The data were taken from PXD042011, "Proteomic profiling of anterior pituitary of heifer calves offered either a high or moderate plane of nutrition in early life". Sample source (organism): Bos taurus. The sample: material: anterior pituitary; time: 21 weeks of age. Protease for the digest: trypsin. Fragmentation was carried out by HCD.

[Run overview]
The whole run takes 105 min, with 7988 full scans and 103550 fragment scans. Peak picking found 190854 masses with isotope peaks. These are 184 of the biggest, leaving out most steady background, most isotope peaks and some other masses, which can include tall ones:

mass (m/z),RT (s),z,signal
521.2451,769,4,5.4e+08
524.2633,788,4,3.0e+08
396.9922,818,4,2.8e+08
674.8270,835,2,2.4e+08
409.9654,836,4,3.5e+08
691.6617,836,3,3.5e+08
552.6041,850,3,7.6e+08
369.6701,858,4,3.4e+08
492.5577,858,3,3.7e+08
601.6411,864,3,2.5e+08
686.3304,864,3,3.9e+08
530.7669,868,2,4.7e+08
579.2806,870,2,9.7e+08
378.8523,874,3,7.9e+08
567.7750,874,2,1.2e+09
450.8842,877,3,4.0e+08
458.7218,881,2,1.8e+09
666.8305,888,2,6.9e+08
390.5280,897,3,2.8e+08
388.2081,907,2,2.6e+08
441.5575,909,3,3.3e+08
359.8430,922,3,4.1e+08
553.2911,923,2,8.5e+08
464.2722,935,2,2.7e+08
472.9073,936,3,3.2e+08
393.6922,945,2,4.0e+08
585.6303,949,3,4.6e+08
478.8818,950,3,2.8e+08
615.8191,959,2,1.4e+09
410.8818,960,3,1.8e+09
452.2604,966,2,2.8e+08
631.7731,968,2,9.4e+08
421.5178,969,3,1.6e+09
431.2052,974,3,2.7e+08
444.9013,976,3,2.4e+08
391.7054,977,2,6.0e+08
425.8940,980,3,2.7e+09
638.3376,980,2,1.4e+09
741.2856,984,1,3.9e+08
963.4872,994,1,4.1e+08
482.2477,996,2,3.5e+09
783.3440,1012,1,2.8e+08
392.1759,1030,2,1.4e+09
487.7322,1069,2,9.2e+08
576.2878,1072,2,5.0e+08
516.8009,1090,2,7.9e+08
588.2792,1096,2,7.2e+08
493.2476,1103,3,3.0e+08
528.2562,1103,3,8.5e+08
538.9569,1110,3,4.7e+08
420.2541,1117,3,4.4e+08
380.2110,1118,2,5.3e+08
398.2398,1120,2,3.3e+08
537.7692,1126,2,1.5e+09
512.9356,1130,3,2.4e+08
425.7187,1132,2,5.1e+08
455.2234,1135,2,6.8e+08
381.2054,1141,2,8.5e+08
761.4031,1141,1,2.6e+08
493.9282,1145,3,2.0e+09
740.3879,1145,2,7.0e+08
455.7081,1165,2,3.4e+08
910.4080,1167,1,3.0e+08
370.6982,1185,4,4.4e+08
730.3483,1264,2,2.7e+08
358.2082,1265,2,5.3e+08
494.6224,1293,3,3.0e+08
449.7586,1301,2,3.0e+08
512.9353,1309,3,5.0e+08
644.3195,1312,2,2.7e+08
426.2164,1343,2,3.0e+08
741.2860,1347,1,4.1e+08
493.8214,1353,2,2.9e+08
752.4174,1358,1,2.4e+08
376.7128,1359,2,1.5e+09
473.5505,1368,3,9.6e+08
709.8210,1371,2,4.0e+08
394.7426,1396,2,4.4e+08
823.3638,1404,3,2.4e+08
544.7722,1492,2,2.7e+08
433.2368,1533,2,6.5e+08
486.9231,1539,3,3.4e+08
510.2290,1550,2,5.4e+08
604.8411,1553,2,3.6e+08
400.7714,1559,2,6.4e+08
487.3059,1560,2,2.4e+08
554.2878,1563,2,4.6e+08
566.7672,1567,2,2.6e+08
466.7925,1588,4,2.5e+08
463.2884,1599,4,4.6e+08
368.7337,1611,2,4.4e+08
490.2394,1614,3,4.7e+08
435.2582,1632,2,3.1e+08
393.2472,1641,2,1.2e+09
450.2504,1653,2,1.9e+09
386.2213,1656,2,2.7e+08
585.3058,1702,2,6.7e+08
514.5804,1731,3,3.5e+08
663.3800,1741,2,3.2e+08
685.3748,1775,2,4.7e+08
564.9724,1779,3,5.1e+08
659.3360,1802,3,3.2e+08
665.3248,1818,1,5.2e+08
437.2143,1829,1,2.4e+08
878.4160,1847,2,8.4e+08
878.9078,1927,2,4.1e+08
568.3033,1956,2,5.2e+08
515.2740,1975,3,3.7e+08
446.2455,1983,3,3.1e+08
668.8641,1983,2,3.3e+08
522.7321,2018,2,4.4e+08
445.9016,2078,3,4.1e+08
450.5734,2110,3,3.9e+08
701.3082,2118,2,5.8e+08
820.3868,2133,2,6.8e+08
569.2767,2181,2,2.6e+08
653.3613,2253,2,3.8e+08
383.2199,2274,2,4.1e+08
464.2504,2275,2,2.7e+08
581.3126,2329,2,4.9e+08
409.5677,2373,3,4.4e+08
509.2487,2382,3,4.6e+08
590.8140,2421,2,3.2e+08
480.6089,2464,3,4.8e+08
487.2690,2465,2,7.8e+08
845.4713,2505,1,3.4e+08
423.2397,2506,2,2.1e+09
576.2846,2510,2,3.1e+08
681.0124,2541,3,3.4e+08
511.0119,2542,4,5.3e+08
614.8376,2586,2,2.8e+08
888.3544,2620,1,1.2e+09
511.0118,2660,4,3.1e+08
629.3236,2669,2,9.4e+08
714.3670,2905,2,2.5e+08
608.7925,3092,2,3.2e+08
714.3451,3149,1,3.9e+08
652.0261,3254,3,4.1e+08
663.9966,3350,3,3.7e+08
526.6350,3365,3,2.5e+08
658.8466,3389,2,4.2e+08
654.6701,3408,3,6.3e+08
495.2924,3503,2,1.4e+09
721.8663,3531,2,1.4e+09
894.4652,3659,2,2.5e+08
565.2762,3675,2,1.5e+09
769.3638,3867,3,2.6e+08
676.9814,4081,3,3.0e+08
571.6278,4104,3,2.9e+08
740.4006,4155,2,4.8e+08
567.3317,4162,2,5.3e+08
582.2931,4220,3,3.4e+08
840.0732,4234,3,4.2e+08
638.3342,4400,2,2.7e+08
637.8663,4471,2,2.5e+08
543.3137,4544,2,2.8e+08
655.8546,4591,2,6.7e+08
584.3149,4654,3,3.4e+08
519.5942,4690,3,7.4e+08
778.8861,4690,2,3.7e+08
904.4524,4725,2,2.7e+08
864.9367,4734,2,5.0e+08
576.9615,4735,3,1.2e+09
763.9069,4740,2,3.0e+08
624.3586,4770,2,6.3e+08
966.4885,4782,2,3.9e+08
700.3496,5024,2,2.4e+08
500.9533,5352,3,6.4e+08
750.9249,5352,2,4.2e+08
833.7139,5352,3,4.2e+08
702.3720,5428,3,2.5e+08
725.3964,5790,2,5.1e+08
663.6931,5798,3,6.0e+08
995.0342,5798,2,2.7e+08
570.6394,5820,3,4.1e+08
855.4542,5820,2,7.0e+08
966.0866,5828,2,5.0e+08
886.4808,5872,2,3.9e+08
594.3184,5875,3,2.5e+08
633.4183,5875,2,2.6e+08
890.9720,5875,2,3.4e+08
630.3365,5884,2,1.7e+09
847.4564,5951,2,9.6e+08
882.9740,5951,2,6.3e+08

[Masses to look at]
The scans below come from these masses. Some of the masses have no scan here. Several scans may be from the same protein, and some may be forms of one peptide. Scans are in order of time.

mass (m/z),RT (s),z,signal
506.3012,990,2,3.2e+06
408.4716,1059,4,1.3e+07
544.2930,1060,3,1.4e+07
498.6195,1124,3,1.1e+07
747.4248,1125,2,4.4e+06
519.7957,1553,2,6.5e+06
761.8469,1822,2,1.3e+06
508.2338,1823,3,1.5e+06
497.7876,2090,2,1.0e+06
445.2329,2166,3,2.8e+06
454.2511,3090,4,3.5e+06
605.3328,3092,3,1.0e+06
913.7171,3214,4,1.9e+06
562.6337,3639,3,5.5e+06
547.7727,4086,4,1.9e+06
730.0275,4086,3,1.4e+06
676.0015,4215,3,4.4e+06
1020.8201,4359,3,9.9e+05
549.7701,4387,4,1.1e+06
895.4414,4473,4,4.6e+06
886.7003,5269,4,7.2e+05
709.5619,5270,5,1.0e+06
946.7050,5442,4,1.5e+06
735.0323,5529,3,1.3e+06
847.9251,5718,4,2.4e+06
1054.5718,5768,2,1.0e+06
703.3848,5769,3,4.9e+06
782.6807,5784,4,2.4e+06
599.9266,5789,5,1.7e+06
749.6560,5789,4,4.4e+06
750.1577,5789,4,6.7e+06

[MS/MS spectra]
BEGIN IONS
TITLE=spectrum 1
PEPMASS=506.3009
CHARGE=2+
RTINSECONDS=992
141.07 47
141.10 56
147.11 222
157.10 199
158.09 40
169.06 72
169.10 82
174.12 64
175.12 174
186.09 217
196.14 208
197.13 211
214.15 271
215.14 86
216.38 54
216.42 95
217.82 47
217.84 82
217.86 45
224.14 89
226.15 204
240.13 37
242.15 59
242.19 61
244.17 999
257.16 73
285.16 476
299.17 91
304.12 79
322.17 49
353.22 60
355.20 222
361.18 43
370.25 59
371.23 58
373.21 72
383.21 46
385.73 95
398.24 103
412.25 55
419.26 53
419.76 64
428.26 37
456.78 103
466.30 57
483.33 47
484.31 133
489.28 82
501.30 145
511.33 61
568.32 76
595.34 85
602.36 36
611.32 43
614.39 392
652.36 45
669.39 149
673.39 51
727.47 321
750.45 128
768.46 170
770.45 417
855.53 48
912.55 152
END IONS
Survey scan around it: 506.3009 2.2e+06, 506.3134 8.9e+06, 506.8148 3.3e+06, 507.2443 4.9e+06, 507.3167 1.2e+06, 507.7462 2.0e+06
Peak identities: {"175.12": "y1 +R", "361.18": "y3 +GE", "489.28": "y4 +K", "602.36": "y5 +I", "673.39": "y6 +A", "770.45": "y7 +P", "385.73": "y7²⁺", "242.15": "b2 +QL", "158.09": "y1-NH3", "224.14": "b2-H2O", "322.17": "b3-NH3", "214.15": "a2"}
Rank 1: QLPAIKGER (high)
Apparently also in the isolation window: VGQILKEPK/2 at m/z 506.31, with y1 147.11, b2 157.10, y2 244.17, b3 285.16, y3 373.21, b4 398.24, y4 501.30, b5 511.33, y5 614.39, y6 727.47, b7 768.46, y7 855.53, y8 912.55

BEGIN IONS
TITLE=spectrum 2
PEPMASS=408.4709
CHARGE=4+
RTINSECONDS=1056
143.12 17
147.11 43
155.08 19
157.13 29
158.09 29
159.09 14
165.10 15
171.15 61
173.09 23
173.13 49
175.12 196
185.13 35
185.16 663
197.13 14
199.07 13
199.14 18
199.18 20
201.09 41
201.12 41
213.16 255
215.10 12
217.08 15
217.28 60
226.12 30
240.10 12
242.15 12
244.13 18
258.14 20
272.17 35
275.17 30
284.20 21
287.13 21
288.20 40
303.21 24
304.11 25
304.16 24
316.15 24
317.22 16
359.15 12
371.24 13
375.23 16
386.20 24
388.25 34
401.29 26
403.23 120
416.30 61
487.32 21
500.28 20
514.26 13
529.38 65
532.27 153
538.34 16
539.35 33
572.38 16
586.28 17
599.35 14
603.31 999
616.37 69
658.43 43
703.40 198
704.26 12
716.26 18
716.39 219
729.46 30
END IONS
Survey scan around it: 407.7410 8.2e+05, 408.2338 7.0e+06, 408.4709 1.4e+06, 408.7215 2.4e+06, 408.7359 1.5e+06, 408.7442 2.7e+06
Peak identities: {"147.11": "y1 +K", "303.21": "y2 +R", "416.30": "y3 +I", "529.38": "y4 +I", "658.43": "y5 +E", "729.46": "y6 +A", "199.14": "b2 +VV", "171.15": "a2"}
Rank 1: VVDKDSEEAEIIRK (fairly high)

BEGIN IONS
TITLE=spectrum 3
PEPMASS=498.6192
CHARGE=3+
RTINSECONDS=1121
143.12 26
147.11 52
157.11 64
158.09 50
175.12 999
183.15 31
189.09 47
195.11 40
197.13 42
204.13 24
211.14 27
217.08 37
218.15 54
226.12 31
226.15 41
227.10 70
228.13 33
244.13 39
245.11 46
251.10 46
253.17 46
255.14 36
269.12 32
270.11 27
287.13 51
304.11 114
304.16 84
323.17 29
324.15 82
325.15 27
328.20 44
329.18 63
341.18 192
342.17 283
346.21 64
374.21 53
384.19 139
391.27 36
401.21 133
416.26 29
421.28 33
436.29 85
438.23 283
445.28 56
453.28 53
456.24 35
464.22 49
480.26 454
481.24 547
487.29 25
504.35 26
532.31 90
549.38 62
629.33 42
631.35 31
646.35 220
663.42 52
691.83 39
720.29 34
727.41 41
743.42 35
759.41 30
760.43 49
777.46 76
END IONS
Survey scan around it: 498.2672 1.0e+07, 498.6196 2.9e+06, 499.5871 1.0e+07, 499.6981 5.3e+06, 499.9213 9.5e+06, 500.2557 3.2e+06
Peak identities: {"147.11": "y1 +K", "218.15": "y2 +A", "346.21": "y3 +Q", "445.28": "y4 +V", "532.31": "y5 +S", "646.35": "y6 +N", "226.15": "b2 +KP", "436.29": "b4 +PL", "549.38": "b5 +L", "663.42": "b6 +N", "777.46": "b7 +N", "328.20": "y3-H2O", "329.18": "y3-NH3", "629.33": "y6-NH3", "760.43": "b7-NH3"}
Rank 1: KPPLLNNANSVQAK (high)

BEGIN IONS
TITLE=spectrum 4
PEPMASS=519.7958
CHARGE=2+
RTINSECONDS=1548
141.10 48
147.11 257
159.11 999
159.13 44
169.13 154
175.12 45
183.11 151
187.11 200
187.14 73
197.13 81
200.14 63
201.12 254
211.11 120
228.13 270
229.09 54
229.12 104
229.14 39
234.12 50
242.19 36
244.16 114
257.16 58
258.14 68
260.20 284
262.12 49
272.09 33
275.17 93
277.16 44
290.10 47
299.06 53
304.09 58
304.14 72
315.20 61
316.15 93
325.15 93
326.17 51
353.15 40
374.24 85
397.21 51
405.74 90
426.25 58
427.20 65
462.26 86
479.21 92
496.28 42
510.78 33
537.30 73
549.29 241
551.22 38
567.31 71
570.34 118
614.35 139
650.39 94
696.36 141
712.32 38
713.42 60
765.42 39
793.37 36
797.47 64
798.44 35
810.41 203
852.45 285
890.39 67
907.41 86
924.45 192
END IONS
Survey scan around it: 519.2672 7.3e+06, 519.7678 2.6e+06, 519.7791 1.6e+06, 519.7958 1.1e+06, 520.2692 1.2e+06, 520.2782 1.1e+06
Peak identities: {"147.11": "y1 +K", "244.16": "y2 +P", "315.20": "y3 +A", "614.35": "y6 +EAV", "713.42": "y7 +V", "405.74": "y8²⁺ +P", "229.12": "b2 +VE", "326.17": "b3 +P", "211.11": "b2-H2O", "201.12": "a2", "510.78": "prec-H2O²⁺"}
Rank 1: VEPVEAVAPK (high)

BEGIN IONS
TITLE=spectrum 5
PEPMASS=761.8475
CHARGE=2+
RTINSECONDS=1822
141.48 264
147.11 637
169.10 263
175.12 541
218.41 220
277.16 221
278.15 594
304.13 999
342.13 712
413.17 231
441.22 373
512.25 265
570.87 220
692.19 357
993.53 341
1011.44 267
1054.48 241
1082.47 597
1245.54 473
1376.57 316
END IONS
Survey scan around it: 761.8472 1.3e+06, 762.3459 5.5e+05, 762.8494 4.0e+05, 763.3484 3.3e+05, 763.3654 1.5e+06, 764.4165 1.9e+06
Peak identities: {"147.11": "y1 +K", "278.15": "y2 +M", "441.22": "y3 +Y", "512.25": "y4 +A", "1011.44": "b8", "1082.47": "b9 +A", "1245.54": "b10 +Y", "1376.57": "b11 +M", "1054.48": "a9"}
Rank 1: RVAETMC(cam)YAYMK (fairly high)

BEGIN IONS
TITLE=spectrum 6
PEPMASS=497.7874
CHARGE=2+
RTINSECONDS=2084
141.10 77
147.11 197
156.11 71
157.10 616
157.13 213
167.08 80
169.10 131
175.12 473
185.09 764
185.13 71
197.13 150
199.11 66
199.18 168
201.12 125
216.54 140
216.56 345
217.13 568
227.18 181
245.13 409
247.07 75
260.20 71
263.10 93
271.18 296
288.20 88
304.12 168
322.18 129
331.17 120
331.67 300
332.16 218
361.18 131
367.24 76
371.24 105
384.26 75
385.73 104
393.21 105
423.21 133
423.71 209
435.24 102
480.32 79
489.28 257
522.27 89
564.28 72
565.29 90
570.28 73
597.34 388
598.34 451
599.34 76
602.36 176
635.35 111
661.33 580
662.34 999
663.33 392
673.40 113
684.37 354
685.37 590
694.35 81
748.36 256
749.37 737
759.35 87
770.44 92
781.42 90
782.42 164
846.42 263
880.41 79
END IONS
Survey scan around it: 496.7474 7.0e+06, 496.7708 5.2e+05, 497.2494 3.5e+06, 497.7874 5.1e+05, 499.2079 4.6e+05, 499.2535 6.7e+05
Compared with scan 1, the neutral mass is about 17.03 Da lighter. The peaks in common include scan 1's y1, y3, y4, y5, y6 and y7²⁺.
Peak identities: {"175.12": "y1 +R", "361.18": "y3 +GE", "489.28": "y4 +K", "602.36": "y5 +I", "673.40": "y6 +A", "385.73": "y7²⁺ +P", "322.18": "b3 +(pyro)-QLP", "393.21": "b4 +A", "197.13": "a2"}
Rank 1: (pyro)-QLPAIKGER (fairly high)
Apparently also in the isolation window: FPSPEM(ox)IR/2 at m/z 496.75, with b2 245.13, y2 288.20, b3 332.16, y3 435.24, y4 564.28, y5 661.33

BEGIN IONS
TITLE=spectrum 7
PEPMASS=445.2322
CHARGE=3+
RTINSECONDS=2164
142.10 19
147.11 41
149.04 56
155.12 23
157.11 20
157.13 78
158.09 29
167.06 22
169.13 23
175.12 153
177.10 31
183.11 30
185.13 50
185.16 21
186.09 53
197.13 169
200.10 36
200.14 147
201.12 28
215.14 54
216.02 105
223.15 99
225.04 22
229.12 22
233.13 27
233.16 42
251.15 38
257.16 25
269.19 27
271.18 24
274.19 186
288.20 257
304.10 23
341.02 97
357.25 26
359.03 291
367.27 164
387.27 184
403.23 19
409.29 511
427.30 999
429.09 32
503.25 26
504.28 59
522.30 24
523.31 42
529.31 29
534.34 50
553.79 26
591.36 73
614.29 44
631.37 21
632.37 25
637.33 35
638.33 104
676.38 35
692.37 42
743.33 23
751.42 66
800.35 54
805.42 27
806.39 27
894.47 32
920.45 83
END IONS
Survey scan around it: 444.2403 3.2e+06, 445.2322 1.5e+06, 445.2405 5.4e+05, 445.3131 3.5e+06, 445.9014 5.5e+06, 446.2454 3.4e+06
Peak identities: {"175.12": "y1 +R", "274.19": "y2 +V", "387.27": "y3 +I", "534.34": "y4 +F", "591.36": "y5 +G", "553.79": "y9²⁺", "614.29": "b5", "743.33": "b6 +E", "800.35": "b7 +G", "157.11": "y1-H2O", "158.09": "y1-NH3", "257.16": "y2-NH3", "200.14": "a2"}
Rank 1: NIRDDEGFIVR (high)
Apparently also in the isolation window: EIAQDFKTDLR/3 at m/z 445.90, with y2 288.20, y3 403.23, y4 504.28, y5 632.37, y7 894.47

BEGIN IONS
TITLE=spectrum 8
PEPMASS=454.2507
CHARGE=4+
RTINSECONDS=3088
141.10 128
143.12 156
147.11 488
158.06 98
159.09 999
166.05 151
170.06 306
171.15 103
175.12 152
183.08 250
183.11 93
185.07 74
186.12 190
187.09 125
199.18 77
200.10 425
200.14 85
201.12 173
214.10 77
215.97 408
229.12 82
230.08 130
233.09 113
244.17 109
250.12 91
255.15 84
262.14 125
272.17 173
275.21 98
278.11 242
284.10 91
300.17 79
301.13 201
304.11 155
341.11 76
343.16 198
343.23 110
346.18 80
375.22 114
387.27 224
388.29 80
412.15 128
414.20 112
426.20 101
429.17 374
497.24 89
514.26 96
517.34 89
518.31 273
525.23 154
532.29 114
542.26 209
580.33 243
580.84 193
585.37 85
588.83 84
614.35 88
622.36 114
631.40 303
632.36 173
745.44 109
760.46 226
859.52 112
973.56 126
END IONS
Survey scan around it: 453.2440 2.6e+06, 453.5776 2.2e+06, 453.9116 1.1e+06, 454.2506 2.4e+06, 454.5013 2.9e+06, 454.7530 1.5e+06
Peak identities: {"147.11": "y1 +K", "275.21": "y2 +K", "388.29": "y3 +L", "517.34": "y4 +E", "632.36": "y5 +D", "760.46": "y6 +K", "859.52": "y7 +V", "973.56": "y8 +N", "580.33": "y9²⁺ +W", "200.10": "b2 +AQ", "429.17": "b4 +ND", "542.26": "b5 +L", "614.35": "y5-H2O", "183.08": "b2-NH3", "412.15": "b4-NH3", "525.23": "b5-NH3", "514.26": "a5", "343.16": "int(NDL)", "159.09": "W immonium"}
Rank 1: AQNDLIWNVKDELKK (high)

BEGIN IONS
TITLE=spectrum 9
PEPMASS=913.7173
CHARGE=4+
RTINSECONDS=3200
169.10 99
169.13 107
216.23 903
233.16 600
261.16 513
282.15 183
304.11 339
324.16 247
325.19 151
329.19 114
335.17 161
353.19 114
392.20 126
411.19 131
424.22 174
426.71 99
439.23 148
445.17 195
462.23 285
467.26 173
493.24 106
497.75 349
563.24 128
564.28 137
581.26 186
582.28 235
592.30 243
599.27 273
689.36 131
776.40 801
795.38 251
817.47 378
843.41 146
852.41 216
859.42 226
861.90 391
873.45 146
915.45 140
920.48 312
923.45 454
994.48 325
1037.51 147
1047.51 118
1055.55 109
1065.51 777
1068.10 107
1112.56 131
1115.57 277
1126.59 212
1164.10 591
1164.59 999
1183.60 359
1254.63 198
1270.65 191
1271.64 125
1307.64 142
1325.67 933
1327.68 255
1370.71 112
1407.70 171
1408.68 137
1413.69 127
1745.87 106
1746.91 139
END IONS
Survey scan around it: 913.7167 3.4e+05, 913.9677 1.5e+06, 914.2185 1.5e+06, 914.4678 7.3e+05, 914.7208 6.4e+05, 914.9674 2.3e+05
Peak identities: {"392.20": "y3 +NMK", "689.36": "y6 +PLS", "817.47": "y7 +K", "1126.59": "y10 +PPD", "592.30": "y11²⁺ +G", "1270.65": "y12 +S", "424.22": "y12³⁺", "1407.70": "y13 +H", "1745.87": "y17", "873.45": "y17²⁺", "1115.57": "y23²⁺", "1164.10": "y24²⁺ +P", "776.40": "y24³⁺", "261.16": "b2 +IF", "859.42": "b8", "1055.55": "b10 +PV", "1112.56": "b11 +G", "1183.60": "b12 +A", "1254.63": "b13 +A", "1325.67": "b14 +A", "915.45": "y8-NH3", "1037.51": "b10-H2O", "1307.64": "b14-H2O", "233.16": "a2", "169.10": "int(AP)", "282.15": "int(PPS)", "304.11": "int(ESS)", "324.16": "int(PPE)", "325.19": "int(PVGA)", "411.19": "int(PPES)", "467.26": "int(PVGAAA)", "599.27": "int(PPESST)"}
Rank 1: IFPPESSTPVGAAAPPSAASAPAAVHSGPPDKPLSNMK (fairly high)

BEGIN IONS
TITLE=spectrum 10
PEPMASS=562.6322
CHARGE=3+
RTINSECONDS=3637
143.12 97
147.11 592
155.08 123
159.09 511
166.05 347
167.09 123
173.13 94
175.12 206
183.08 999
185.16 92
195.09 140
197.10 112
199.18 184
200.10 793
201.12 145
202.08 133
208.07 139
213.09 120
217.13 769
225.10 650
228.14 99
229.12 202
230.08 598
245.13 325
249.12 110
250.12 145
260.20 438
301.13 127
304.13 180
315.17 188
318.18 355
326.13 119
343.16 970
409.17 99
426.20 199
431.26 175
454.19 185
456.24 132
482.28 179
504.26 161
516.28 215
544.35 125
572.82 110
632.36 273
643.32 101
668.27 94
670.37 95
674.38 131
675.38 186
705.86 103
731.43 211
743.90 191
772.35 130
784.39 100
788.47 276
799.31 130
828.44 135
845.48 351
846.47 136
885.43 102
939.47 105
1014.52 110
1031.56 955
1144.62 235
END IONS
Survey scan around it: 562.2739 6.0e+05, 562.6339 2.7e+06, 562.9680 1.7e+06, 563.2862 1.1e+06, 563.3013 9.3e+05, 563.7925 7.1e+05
Relative to scan 8, the neutral mass is about 128.10 Da lighter. Recurring here: that scan's b2 and y1. Shifted by that mass: scan 8's y3 to 260.20 (y2 here), y5 to 504.26 (y4 here), y6 to 632.36 (y5 here), y7 to 731.43 (y6 here), y8 to 845.48 (y7 here).
Peak identities: {"147.11": "y1 +K", "260.20": "y2 +L", "504.26": "y4 +DE", "632.36": "y5 +K", "731.43": "y6 +V", "845.48": "y7 +N", "1031.56": "y8 +W", "516.28": "y8²⁺", "1144.62": "y9 +I", "572.82": "y9²⁺", "743.90": "y12²⁺ +NDL", "200.10": "b2 +AQ", "828.44": "y7-NH3", "1014.52": "y8-NH3", "183.08": "b2-NH3", "343.16": "int(NDL)", "456.24": "int(NDLI)", "159.09": "W immonium"}
Rank 1: AQNDLIWNVKDELK (high)
Apparently also in the isolation window: QHSNSNMVIMLIGNK/3 at m/z 562.62, with y3 318.18, y4 431.26, y5 544.35, y6 675.38, y7 788.47

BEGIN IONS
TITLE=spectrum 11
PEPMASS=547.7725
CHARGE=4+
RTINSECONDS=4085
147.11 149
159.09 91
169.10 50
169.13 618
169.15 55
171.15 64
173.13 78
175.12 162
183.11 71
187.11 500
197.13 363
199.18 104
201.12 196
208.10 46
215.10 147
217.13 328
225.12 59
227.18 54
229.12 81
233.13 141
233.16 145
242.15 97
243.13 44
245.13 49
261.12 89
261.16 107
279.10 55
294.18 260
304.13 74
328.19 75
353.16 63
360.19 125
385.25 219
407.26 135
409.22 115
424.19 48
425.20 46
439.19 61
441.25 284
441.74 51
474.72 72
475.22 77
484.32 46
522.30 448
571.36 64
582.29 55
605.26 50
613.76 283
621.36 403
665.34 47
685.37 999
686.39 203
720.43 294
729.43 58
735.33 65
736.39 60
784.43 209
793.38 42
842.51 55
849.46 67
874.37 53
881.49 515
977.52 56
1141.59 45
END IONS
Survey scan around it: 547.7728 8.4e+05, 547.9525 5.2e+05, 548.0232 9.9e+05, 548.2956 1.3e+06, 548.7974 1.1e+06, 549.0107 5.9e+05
Peak identities: {"147.11": "y1 +K", "294.18": "y2 +F", "407.26": "y3 +I", "522.30": "y4 +D", "621.36": "y5 +V", "720.43": "y6 +V", "849.46": "y7 +E", "353.16": "b3 +NTH", "424.19": "b4 +A", "439.19": "b8²⁺", "474.72": "b9²⁺ +A", "613.76": "b11²⁺ +YD", "328.19": "int(EVV)", "475.22": "b9²⁺ 13C"}
Rank 1: NTHATTHNAYDLEVVDIFK (high)
Apparently also in the isolation window: DVPVYLFSR/2 at m/z 548.30, with y1 175.12, b2 215.10, y3 409.22, y5 685.37, y6 784.43, y7 881.49

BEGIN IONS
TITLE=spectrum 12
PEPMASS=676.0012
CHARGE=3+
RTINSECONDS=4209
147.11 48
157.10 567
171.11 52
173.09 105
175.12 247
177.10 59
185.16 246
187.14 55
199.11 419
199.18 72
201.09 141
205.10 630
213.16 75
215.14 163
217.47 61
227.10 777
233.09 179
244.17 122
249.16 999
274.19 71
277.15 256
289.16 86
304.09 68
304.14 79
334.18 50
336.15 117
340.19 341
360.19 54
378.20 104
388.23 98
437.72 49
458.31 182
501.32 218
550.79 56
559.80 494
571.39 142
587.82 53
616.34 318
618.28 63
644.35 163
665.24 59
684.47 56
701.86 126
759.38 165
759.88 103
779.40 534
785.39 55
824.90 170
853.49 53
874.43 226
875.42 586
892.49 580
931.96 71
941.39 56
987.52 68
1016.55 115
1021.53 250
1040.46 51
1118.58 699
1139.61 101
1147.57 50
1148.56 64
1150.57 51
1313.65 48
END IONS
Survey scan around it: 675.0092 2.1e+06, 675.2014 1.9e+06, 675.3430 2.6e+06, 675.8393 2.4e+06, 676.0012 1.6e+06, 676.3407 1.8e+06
Peak identities: {"175.12": "y1 +R", "274.19": "y2 +V", "587.82": "y10²⁺", "644.35": "y11²⁺ +L", "701.86": "y12²⁺ +D", "759.38": "y13²⁺ +D", "824.90": "y14²⁺ +M", "875.42": "y15²⁺ +T", "931.96": "y16²⁺ +L", "277.15": "b2 +YL", "378.20": "b3 +T", "785.39": "y6-NH3", "360.19": "b3-H2O", "249.16": "a2"}
Rank 1: YLTMDDLTTAVEENRVR (high)
Apparently also in the isolation window: TMPELYDLVNR/2 at m/z 675.84, with b2 233.09, y2 289.16, y3 388.23, y4 501.32, y5 616.34, y6 779.40, y7 892.49, y8 1021.53, y9 1118.58

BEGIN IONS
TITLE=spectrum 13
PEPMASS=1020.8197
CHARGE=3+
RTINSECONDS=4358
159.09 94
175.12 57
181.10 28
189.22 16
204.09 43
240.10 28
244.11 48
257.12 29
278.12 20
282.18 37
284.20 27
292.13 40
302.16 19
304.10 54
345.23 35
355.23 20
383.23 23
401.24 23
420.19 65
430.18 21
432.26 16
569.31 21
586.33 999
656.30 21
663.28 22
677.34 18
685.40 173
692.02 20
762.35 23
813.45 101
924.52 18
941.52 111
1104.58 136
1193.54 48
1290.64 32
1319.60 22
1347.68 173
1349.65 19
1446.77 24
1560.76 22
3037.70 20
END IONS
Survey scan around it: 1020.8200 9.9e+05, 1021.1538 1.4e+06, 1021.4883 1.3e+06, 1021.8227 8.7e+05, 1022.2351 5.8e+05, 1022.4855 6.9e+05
Peak identities: {"175.12": "y1 +R", "345.23": "y3 +GL", "432.26": "y4 +S", "586.33": "y6 +PG", "685.40": "y7 +V", "813.45": "y8 +Q", "941.52": "y9 +Q", "1104.58": "y10 +Y", "1290.64": "y11 +W", "1347.68": "y12 +G", "1446.77": "y13 +V", "401.24": "b4", "1193.54": "b12", "569.31": "y6-NH3", "282.18": "b3-H2O", "383.23": "b4-H2O", "1319.60": "b14-H2O", "244.11": "int(GW)", "257.12": "int(QQ)", "278.12": "int(YN)", "292.13": "int(YQ)", "420.19": "int(YQQ)", "159.09": "W immonium"}
Rank 1: VSITC(cam)SGSSSNIGSYNVGWYQQVPGSGLR (fairly high)

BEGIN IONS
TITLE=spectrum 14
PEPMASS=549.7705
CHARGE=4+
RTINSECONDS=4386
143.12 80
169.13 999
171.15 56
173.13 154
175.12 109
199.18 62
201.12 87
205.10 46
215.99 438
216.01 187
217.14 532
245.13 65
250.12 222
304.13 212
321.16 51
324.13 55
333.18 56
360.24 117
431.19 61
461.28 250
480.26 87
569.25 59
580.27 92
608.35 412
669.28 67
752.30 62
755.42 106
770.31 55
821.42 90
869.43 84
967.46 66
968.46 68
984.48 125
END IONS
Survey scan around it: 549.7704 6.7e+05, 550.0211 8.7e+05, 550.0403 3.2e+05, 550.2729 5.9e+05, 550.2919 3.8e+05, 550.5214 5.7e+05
Peak identities: {"360.24": "y3 +GRK", "461.28": "y4 +T", "608.35": "y5 +F", "755.42": "y6 +F", "984.48": "y8 +DN", "245.13": "b2 +LM", "967.46": "y8-NH3", "217.14": "a2", "324.13": "int(GHE)", "968.46": "y8-NH3 13C"}
Rank 1: LMMDGHEVTVVDNFFTGRK (fairly high)

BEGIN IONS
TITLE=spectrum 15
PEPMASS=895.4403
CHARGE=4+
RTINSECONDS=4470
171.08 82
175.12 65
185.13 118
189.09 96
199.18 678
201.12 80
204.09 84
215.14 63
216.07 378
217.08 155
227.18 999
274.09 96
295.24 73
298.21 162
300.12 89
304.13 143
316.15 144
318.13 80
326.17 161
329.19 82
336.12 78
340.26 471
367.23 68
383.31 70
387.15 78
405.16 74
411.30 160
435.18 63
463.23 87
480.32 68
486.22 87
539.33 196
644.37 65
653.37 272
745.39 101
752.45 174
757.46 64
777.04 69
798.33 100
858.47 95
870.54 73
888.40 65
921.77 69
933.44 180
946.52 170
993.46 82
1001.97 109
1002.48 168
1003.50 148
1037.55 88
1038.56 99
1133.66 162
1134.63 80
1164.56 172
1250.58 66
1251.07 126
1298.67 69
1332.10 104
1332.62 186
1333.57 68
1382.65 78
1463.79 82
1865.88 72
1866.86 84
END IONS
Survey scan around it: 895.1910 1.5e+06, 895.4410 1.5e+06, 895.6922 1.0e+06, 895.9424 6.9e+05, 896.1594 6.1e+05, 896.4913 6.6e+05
Peak identities: {"175.12": "y1 +R", "329.19": "y3 +GP", "539.33": "y5 +PI", "653.37": "y6 +N", "752.45": "y7 +V", "946.52": "y9 +GH", "1865.88": "y16", "933.44": "y16²⁺", "1001.97": "y17²⁺ +H", "1164.56": "y20²⁺ +PEV", "1250.58": "y22²⁺ +GD", "1332.10": "y23²⁺ +Y", "888.40": "y23³⁺", "993.46": "y26³⁺ +SEV", "227.18": "b2 +LL", "340.26": "b3 +L", "411.30": "b4 +A", "480.32": "b5-H2O", "199.18": "a2", "171.08": "int(ST-H2O)", "185.13": "int(LA)", "189.09": "int(ST)", "217.08": "int(SE)", "298.21": "int(LLA)", "300.12": "int(TSE-H2O)", "316.15": "int(SEV)", "318.13": "int(TSE)", "326.17": "int(PEV)", "336.12": "int(YGD)", "405.16": "int(STSE)", "435.18": "int(VYGD)", "463.23": "int(PEVH)"}
Rank 1: LLLASTSEVYGDPEVHPQTEDYWGHVNPIGPR via the M+2 peak (fairly high)

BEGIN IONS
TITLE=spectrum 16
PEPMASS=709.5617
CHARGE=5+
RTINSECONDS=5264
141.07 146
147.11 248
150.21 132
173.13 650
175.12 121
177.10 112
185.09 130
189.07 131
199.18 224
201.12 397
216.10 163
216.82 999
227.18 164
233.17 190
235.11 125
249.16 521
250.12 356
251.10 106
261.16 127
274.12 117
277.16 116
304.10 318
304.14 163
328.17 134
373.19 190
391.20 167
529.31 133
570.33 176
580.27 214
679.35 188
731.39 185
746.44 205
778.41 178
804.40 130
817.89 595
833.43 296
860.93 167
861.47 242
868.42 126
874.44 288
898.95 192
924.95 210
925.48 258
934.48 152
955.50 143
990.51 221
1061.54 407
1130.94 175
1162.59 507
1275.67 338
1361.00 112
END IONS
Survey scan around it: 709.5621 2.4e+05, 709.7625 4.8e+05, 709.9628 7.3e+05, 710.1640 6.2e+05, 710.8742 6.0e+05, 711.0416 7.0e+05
Peak identities: {"147.11": "y1 +K", "746.44": "y6", "861.47": "y7 +D", "990.51": "y8 +E", "1061.54": "y9 +A", "1162.59": "y10 +T", "1275.67": "y11 +L", "731.39": "y13²⁺ +SV", "833.43": "y15²⁺ +GF", "898.95": "y16²⁺ +M", "955.50": "y17²⁺ +L", "817.89": "b14²⁺", "874.44": "b15²⁺ +L", "373.19": "int(QLM)", "391.20": "int(GFSV)"}
Rank 1: REELGFRPEFSASQLMGFSVLTAEDQETLKK (fairly high)

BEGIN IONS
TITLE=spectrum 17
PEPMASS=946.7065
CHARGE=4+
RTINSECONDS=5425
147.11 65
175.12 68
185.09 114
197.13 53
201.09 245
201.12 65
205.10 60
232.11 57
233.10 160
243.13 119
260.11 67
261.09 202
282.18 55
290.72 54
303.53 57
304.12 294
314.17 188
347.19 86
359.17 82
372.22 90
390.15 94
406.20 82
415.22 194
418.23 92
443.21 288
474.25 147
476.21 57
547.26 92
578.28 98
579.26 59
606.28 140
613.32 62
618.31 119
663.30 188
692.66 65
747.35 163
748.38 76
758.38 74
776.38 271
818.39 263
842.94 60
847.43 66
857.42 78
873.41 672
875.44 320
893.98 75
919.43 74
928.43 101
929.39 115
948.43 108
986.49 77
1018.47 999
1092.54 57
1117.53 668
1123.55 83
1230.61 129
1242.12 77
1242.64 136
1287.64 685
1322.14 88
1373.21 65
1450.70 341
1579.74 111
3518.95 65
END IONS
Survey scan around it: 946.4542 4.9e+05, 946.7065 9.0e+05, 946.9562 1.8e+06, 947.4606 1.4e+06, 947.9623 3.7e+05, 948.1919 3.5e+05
Peak identities: {"147.11": "y1 +K", "415.22": "y4 +NGP", "873.41": "y8", "986.49": "y9 +I", "1123.55": "y10 +H", "1242.12": "y22²⁺", "1322.14": "y23²⁺ +C(cam)", "261.09": "b2 +EM", "928.43": "y16-NH3²⁺", "390.15": "b3-H2O", "233.10": "a2"}
Rank 1: EMFGSGTAC(cam)VVC(cam)PVSTILYKDETIHIPTMENGPK via the M+2 peak (low)

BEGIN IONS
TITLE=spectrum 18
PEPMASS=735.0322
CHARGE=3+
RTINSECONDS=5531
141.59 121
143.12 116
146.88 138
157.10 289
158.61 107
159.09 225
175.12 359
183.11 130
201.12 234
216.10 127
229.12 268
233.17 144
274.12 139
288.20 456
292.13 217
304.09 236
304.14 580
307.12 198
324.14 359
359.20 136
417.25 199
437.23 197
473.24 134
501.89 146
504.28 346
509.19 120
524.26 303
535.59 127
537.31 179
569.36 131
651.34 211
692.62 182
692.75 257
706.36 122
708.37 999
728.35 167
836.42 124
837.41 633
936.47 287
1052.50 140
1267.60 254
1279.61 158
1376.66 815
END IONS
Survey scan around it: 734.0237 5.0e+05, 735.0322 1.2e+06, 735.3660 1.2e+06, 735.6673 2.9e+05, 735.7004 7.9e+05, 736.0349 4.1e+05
Peak identities: {"175.12": "y1 +R", "288.20": "y2 +L", "417.25": "y3 +E", "651.34": "y5 +FS", "708.37": "y6 +G", "837.41": "y7 +E", "936.47": "y8 +V", "1279.61": "y11 +DVE", "1376.66": "y12 +P", "1052.50": "y18²⁺", "157.10": "b2 +VG", "504.28": "b5 +FSI", "1267.60": "b11", "524.26": "y9-H2O²⁺", "183.11": "int(SI-H2O)", "201.12": "int(SI)", "229.12": "int(VE)", "292.13": "int(GFS)", "324.14": "int(WH)", "437.23": "int(IWH)", "159.09": "W immonium"}
Rank 1: VGFSIWHPDVEVEGFSELR (high)

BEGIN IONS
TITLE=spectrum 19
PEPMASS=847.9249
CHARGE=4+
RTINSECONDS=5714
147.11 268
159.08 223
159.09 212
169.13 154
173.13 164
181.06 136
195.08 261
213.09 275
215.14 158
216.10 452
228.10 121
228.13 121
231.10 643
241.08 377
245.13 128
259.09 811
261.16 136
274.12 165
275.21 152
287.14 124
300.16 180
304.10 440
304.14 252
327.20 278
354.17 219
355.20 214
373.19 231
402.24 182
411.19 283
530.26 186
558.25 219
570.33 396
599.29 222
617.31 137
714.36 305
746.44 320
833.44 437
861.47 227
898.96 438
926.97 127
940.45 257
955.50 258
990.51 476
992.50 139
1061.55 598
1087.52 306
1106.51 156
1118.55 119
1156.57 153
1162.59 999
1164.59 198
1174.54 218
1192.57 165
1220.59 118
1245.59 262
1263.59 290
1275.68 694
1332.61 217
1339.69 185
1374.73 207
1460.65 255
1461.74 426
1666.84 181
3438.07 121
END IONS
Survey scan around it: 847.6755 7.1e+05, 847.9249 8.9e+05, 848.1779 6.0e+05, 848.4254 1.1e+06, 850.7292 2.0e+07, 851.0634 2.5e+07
Peak identities: {"147.11": "y1 +K", "275.21": "y2 +K", "746.44": "y6", "861.47": "y7 +D", "990.51": "y8 +E", "1061.55": "y9 +A", "1162.59": "y10 +T", "1275.68": "y11 +L", "833.44": "y15²⁺", "898.96": "y16²⁺ +M", "955.50": "y17²⁺ +L", "259.09": "b2 +EE", "1192.57": "b10", "241.08": "b2-H2O", "354.17": "b3-H2O", "411.19": "b4-H2O", "558.25": "b5-H2O", "714.36": "b6-H2O", "940.45": "b8-H2O", "1087.52": "b9-H2O", "1245.59": "b11-H2O", "1332.61": "b12-H2O", "231.10": "a2", "159.08": "int(SA)", "215.14": "int(LT)", "216.10": "int(SQ)", "245.13": "int(LM)", "287.14": "int(ASQ)", "300.16": "int(ELG)"}
Rank 1: EELGFRPEFSASQLMGFSVLTAEDQETLKK via the M+1 peak (high)

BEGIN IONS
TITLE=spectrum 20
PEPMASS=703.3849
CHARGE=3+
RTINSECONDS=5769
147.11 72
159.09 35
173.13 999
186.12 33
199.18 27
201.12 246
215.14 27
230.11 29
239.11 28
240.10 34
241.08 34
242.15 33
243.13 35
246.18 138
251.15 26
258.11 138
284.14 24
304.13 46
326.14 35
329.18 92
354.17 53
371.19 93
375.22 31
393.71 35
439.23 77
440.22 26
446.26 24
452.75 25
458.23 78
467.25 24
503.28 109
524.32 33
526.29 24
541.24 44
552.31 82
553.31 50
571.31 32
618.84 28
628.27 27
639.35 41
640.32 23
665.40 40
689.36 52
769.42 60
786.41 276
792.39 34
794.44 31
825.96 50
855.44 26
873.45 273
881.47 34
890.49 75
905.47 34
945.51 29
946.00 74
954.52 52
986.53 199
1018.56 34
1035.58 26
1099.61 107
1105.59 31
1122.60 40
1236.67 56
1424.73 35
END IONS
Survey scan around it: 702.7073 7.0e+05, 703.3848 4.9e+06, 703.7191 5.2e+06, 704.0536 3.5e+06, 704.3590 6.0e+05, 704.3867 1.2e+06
Peak identities: {"147.11": "y1 +K", "246.18": "y2 +V", "375.22": "y3 +E", "446.26": "y4 +A", "503.28": "y5 +G", "689.36": "y6 +W", "786.41": "y7 +P", "393.71": "y7²⁺", "873.45": "y8 +S", "986.53": "y9 +L", "1099.61": "y10 +L", "1236.67": "y11 +H", "618.84": "y11²⁺", "769.42": "y14²⁺ +LST", "825.96": "y15²⁺ +L", "890.49": "y16²⁺ +E", "954.52": "y17²⁺ +Q", "201.12": "b2 +SL", "329.18": "b3 +Q", "458.23": "b4 +E", "571.31": "b5 +L", "1122.60": "b10", "881.47": "y16-H2O²⁺", "945.51": "y17-H2O²⁺", "946.00": "y17-NH3²⁺", "855.44": "b8-NH3", "1105.59": "b10-NH3", "173.13": "a2", "215.14": "int(EL-CO)", "230.11": "int(QE-CO)", "239.11": "int(TH)", "240.10": "int(QE-H2O)", "242.15": "int(LQ)", "243.13": "int(EL)", "251.15": "int(HL)", "258.11": "int(QE)", "284.14": "int(PW)", "371.19": "int(LQE)", "439.23": "int(LSTH)", "541.24": "int(PWGAE)", "159.09": "W immonium"}
Rank 1: SLQELLSTHLLSPWGAEVK (high)

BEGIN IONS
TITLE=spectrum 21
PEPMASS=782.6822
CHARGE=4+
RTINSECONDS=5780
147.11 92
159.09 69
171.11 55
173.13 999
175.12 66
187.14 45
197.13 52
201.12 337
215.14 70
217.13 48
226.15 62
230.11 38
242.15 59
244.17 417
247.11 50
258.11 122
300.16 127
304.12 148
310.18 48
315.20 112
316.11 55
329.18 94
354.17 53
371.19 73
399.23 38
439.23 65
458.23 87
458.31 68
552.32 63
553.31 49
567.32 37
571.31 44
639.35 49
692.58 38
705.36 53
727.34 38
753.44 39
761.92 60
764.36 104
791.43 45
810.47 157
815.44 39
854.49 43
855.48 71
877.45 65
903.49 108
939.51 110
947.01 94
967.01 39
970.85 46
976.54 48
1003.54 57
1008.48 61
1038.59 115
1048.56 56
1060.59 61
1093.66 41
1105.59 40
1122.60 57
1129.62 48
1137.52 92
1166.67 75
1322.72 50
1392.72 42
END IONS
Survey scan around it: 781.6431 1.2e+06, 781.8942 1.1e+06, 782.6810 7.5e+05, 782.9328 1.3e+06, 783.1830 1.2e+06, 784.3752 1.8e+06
Compared with scan 20, this peptide measures about 1019.57 Da heavier. Recurring here: scan 20's b2, b3, b4, b5, b10 and y1. Shifted by that mass, divided by the ion's charge: scan 20's y7²⁺ to 903.49 (y17²⁺ here).
Peak identities: {"147.11": "y1 +K", "244.17": "y2 +P", "315.20": "y3 +A", "810.47": "y8", "939.51": "y9 +E", "1038.59": "y10 +V", "1166.67": "y11 +K", "761.92": "y15²⁺", "903.49": "y17²⁺ +PW", "947.01": "y18²⁺ +S", "1003.54": "y19²⁺ +L", "815.44": "y23³⁺", "976.54": "y27³⁺", "201.12": "b2 +SL", "329.18": "b3 +Q", "458.23": "b4 +E", "571.31": "b5 +L", "1122.60": "b10", "1322.72": "b12 +LS", "226.15": "y2-H2O", "553.31": "b5-H2O", "1105.59": "b10-NH3", "173.13": "a2", "171.11": "int(AV)", "197.13": "int(PV)", "230.11": "int(QE-CO)", "242.15": "int(LQ)", "258.11": "int(QE)", "300.16": "int(AEV)", "371.19": "int(LQE)", "439.23": "int(LSTH)", "567.32": "int(PVEAVA)", "159.09": "W immonium"}
Rank 1: SLQELLSTHLLSPWGAEVKVEPVEAVAPK (high)

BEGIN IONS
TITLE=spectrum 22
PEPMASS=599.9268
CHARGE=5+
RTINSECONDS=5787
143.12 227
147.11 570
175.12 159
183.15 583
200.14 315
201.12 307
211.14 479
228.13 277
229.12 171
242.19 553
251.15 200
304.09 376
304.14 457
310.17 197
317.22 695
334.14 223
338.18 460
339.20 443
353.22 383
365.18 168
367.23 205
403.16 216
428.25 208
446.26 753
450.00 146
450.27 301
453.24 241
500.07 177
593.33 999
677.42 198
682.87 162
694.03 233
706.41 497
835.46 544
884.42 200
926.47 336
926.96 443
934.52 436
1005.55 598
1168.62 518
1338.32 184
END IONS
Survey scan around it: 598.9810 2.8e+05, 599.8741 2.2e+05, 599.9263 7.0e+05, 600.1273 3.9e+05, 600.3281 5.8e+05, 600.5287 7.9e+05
Peak identities: {"147.11": "y1 +K", "317.22": "y3 +GL", "446.26": "y4 +E", "593.33": "y5 +F", "706.41": "y6 +L", "835.46": "y7 +E", "934.52": "y8 +V", "1005.55": "y9 +A", "1168.62": "y10 +Y", "926.47": "y17²⁺", "242.19": "b2 +IK", "428.25": "y4-H2O", "339.20": "b6-NH3²⁺", "183.15": "int(PL-CO)", "200.14": "int(NL-CO)", "201.12": "int(LS)", "211.14": "int(PL)", "228.13": "int(NL)", "229.12": "int(VE)", "251.15": "int(LH)", "334.14": "int(FEG)", "338.18": "int(SLH)", "453.24": "int(PLQN)", "926.96": "y17²⁺ 13C"}
Rank 1: IKPLQNLSLHPGSSAFHYAVELFEGLK (fairly high)

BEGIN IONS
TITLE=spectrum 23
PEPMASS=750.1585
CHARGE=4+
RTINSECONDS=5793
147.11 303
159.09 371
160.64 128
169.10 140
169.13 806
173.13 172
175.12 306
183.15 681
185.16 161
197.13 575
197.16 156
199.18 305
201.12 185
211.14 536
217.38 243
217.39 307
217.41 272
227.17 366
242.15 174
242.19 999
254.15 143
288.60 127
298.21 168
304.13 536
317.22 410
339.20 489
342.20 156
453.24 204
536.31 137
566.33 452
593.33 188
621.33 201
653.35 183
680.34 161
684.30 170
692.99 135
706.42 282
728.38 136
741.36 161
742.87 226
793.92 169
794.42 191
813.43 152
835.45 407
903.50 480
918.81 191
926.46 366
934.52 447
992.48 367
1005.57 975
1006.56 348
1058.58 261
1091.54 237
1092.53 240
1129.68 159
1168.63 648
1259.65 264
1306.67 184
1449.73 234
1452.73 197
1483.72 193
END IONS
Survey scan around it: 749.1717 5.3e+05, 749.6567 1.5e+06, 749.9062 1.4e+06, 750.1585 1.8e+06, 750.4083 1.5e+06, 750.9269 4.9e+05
Peak identities: {"147.11": "y1 +K", "317.22": "y3 +GL", "593.33": "y5 +FE", "706.42": "y6 +L", "835.45": "y7 +E", "934.52": "y8 +V", "1005.57": "y9 +A", "1168.63": "y10 +Y", "653.35": "y11²⁺ +H", "1452.73": "y12 +F", "926.46": "y17²⁺", "918.81": "y25³⁺", "242.19": "b2 +IK", "339.20": "b6-NH3²⁺", "342.20": "int(VEL)", "453.24": "int(PLQN)", "566.33": "int(PLQNL)"}
Rank 1: IKPLQNLSLHPGSSAFHYAVELFEGLK via the M+2 peak (fairly high)

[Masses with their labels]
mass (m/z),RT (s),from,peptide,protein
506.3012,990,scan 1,QLPAIKGER,PARP1
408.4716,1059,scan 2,VVDKDSEEAEIIRK,PARP1
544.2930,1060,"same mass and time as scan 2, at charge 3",VVDKDSEEAEIIRK,PARP1
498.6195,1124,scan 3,KPPLLNNANSVQAK,PARP1
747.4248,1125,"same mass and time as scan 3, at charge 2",KPPLLNNANSVQAK,PARP1
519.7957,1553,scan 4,VEPVEAVAPK,a variant or close relative of PARP1
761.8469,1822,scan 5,RVAETMC(cam)YAYMK,UXS1
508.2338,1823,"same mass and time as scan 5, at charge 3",RVAETMC(cam)YAYMK,UXS1
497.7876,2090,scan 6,(pyro)-QLPAIKGER,PARP1
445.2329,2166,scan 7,NIRDDEGFIVR,MYO6
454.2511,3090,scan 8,AQNDLIWNVKDELKK,PARP1
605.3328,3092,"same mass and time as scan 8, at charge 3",AQNDLIWNVKDELKK,PARP1
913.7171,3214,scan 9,IFPPESSTPVGAAAPPSAASAPAAVHSGPPDKPLSNMK,PARP1
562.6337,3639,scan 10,AQNDLIWNVKDELK,PARP1
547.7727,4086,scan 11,NTHATTHNAYDLEVVDIFK,PARP1
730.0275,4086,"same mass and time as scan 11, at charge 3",NTHATTHNAYDLEVVDIFK,PARP1
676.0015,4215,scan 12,YLTMDDLTTAVEENRVR,BCAT1
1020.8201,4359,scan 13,VSITC(cam)SGSSSNIGSYNVGWYQQVPGSGLR,Ig-like domain-containing protein (A0AAA9TUD4)
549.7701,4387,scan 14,LMMDGHEVTVVDNFFTGRK,UXS1
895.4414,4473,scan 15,LLLASTSEVYGDPEVHPQTEDYWGHVNPIGPR via the M+2 peak,UXS1
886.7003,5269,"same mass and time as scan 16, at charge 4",REELGFRPEFSASQLMGFSVLTAEDQETLKK,a variant or close relative of PARP1
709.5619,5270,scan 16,REELGFRPEFSASQLMGFSVLTAEDQETLKK,a variant or close relative of PARP1
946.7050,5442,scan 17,EMFGSGTAC(cam)VVC(cam)PVSTILYKDETIHIPTMENGPK via the M+2 peak (uncertain),"BCAT1, if the peptide is right"
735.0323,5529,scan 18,VGFSIWHPDVEVEGFSELR,PARP1
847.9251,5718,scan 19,EELGFRPEFSASQLMGFSVLTAEDQETLKK via the M+1 peak,a variant or close relative of PARP1
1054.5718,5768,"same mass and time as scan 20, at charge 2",SLQELLSTHLLSPWGAEVK,PARP1
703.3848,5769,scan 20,SLQELLSTHLLSPWGAEVK,PARP1
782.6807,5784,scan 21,SLQELLSTHLLSPWGAEVKVEPVEAVAPK,a variant or close relative of PARP1
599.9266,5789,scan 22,IKPLQNLSLHPGSSAFHYAVELFEGLK,BCAT1
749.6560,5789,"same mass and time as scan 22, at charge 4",IKPLQNLSLHPGSSAFHYAVELFEGLK,BCAT1
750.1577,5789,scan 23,IKPLQNLSLHPGSSAFHYAVELFEGLK via the M+2 peak,BCAT1

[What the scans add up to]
- Scans 1, 2, 3, 4, 6, 8, 9, 10, 11, 16, 18, 19, 20 and 21: 13 peptides of Poly [ADP-ribose] polymerase 1 (PARP1, P18493) or of its close relatives.
- Scans 5, 14 and 15: 3 peptides of UDP-glucuronic acid decarboxylase 1 (UXS1, E1BMI4). These scans cover residues 113-131, 202-233 and 241-252 of its 425 residues.
- Scans 12, 22 and 23: 2 peptides of Branched-chain-amino-acid aminotransferase (BCAT1, A0AAA9SX45). These scans cover residues 143-169 and 380-396 of its 456 residues. Scan 17 may belong here too.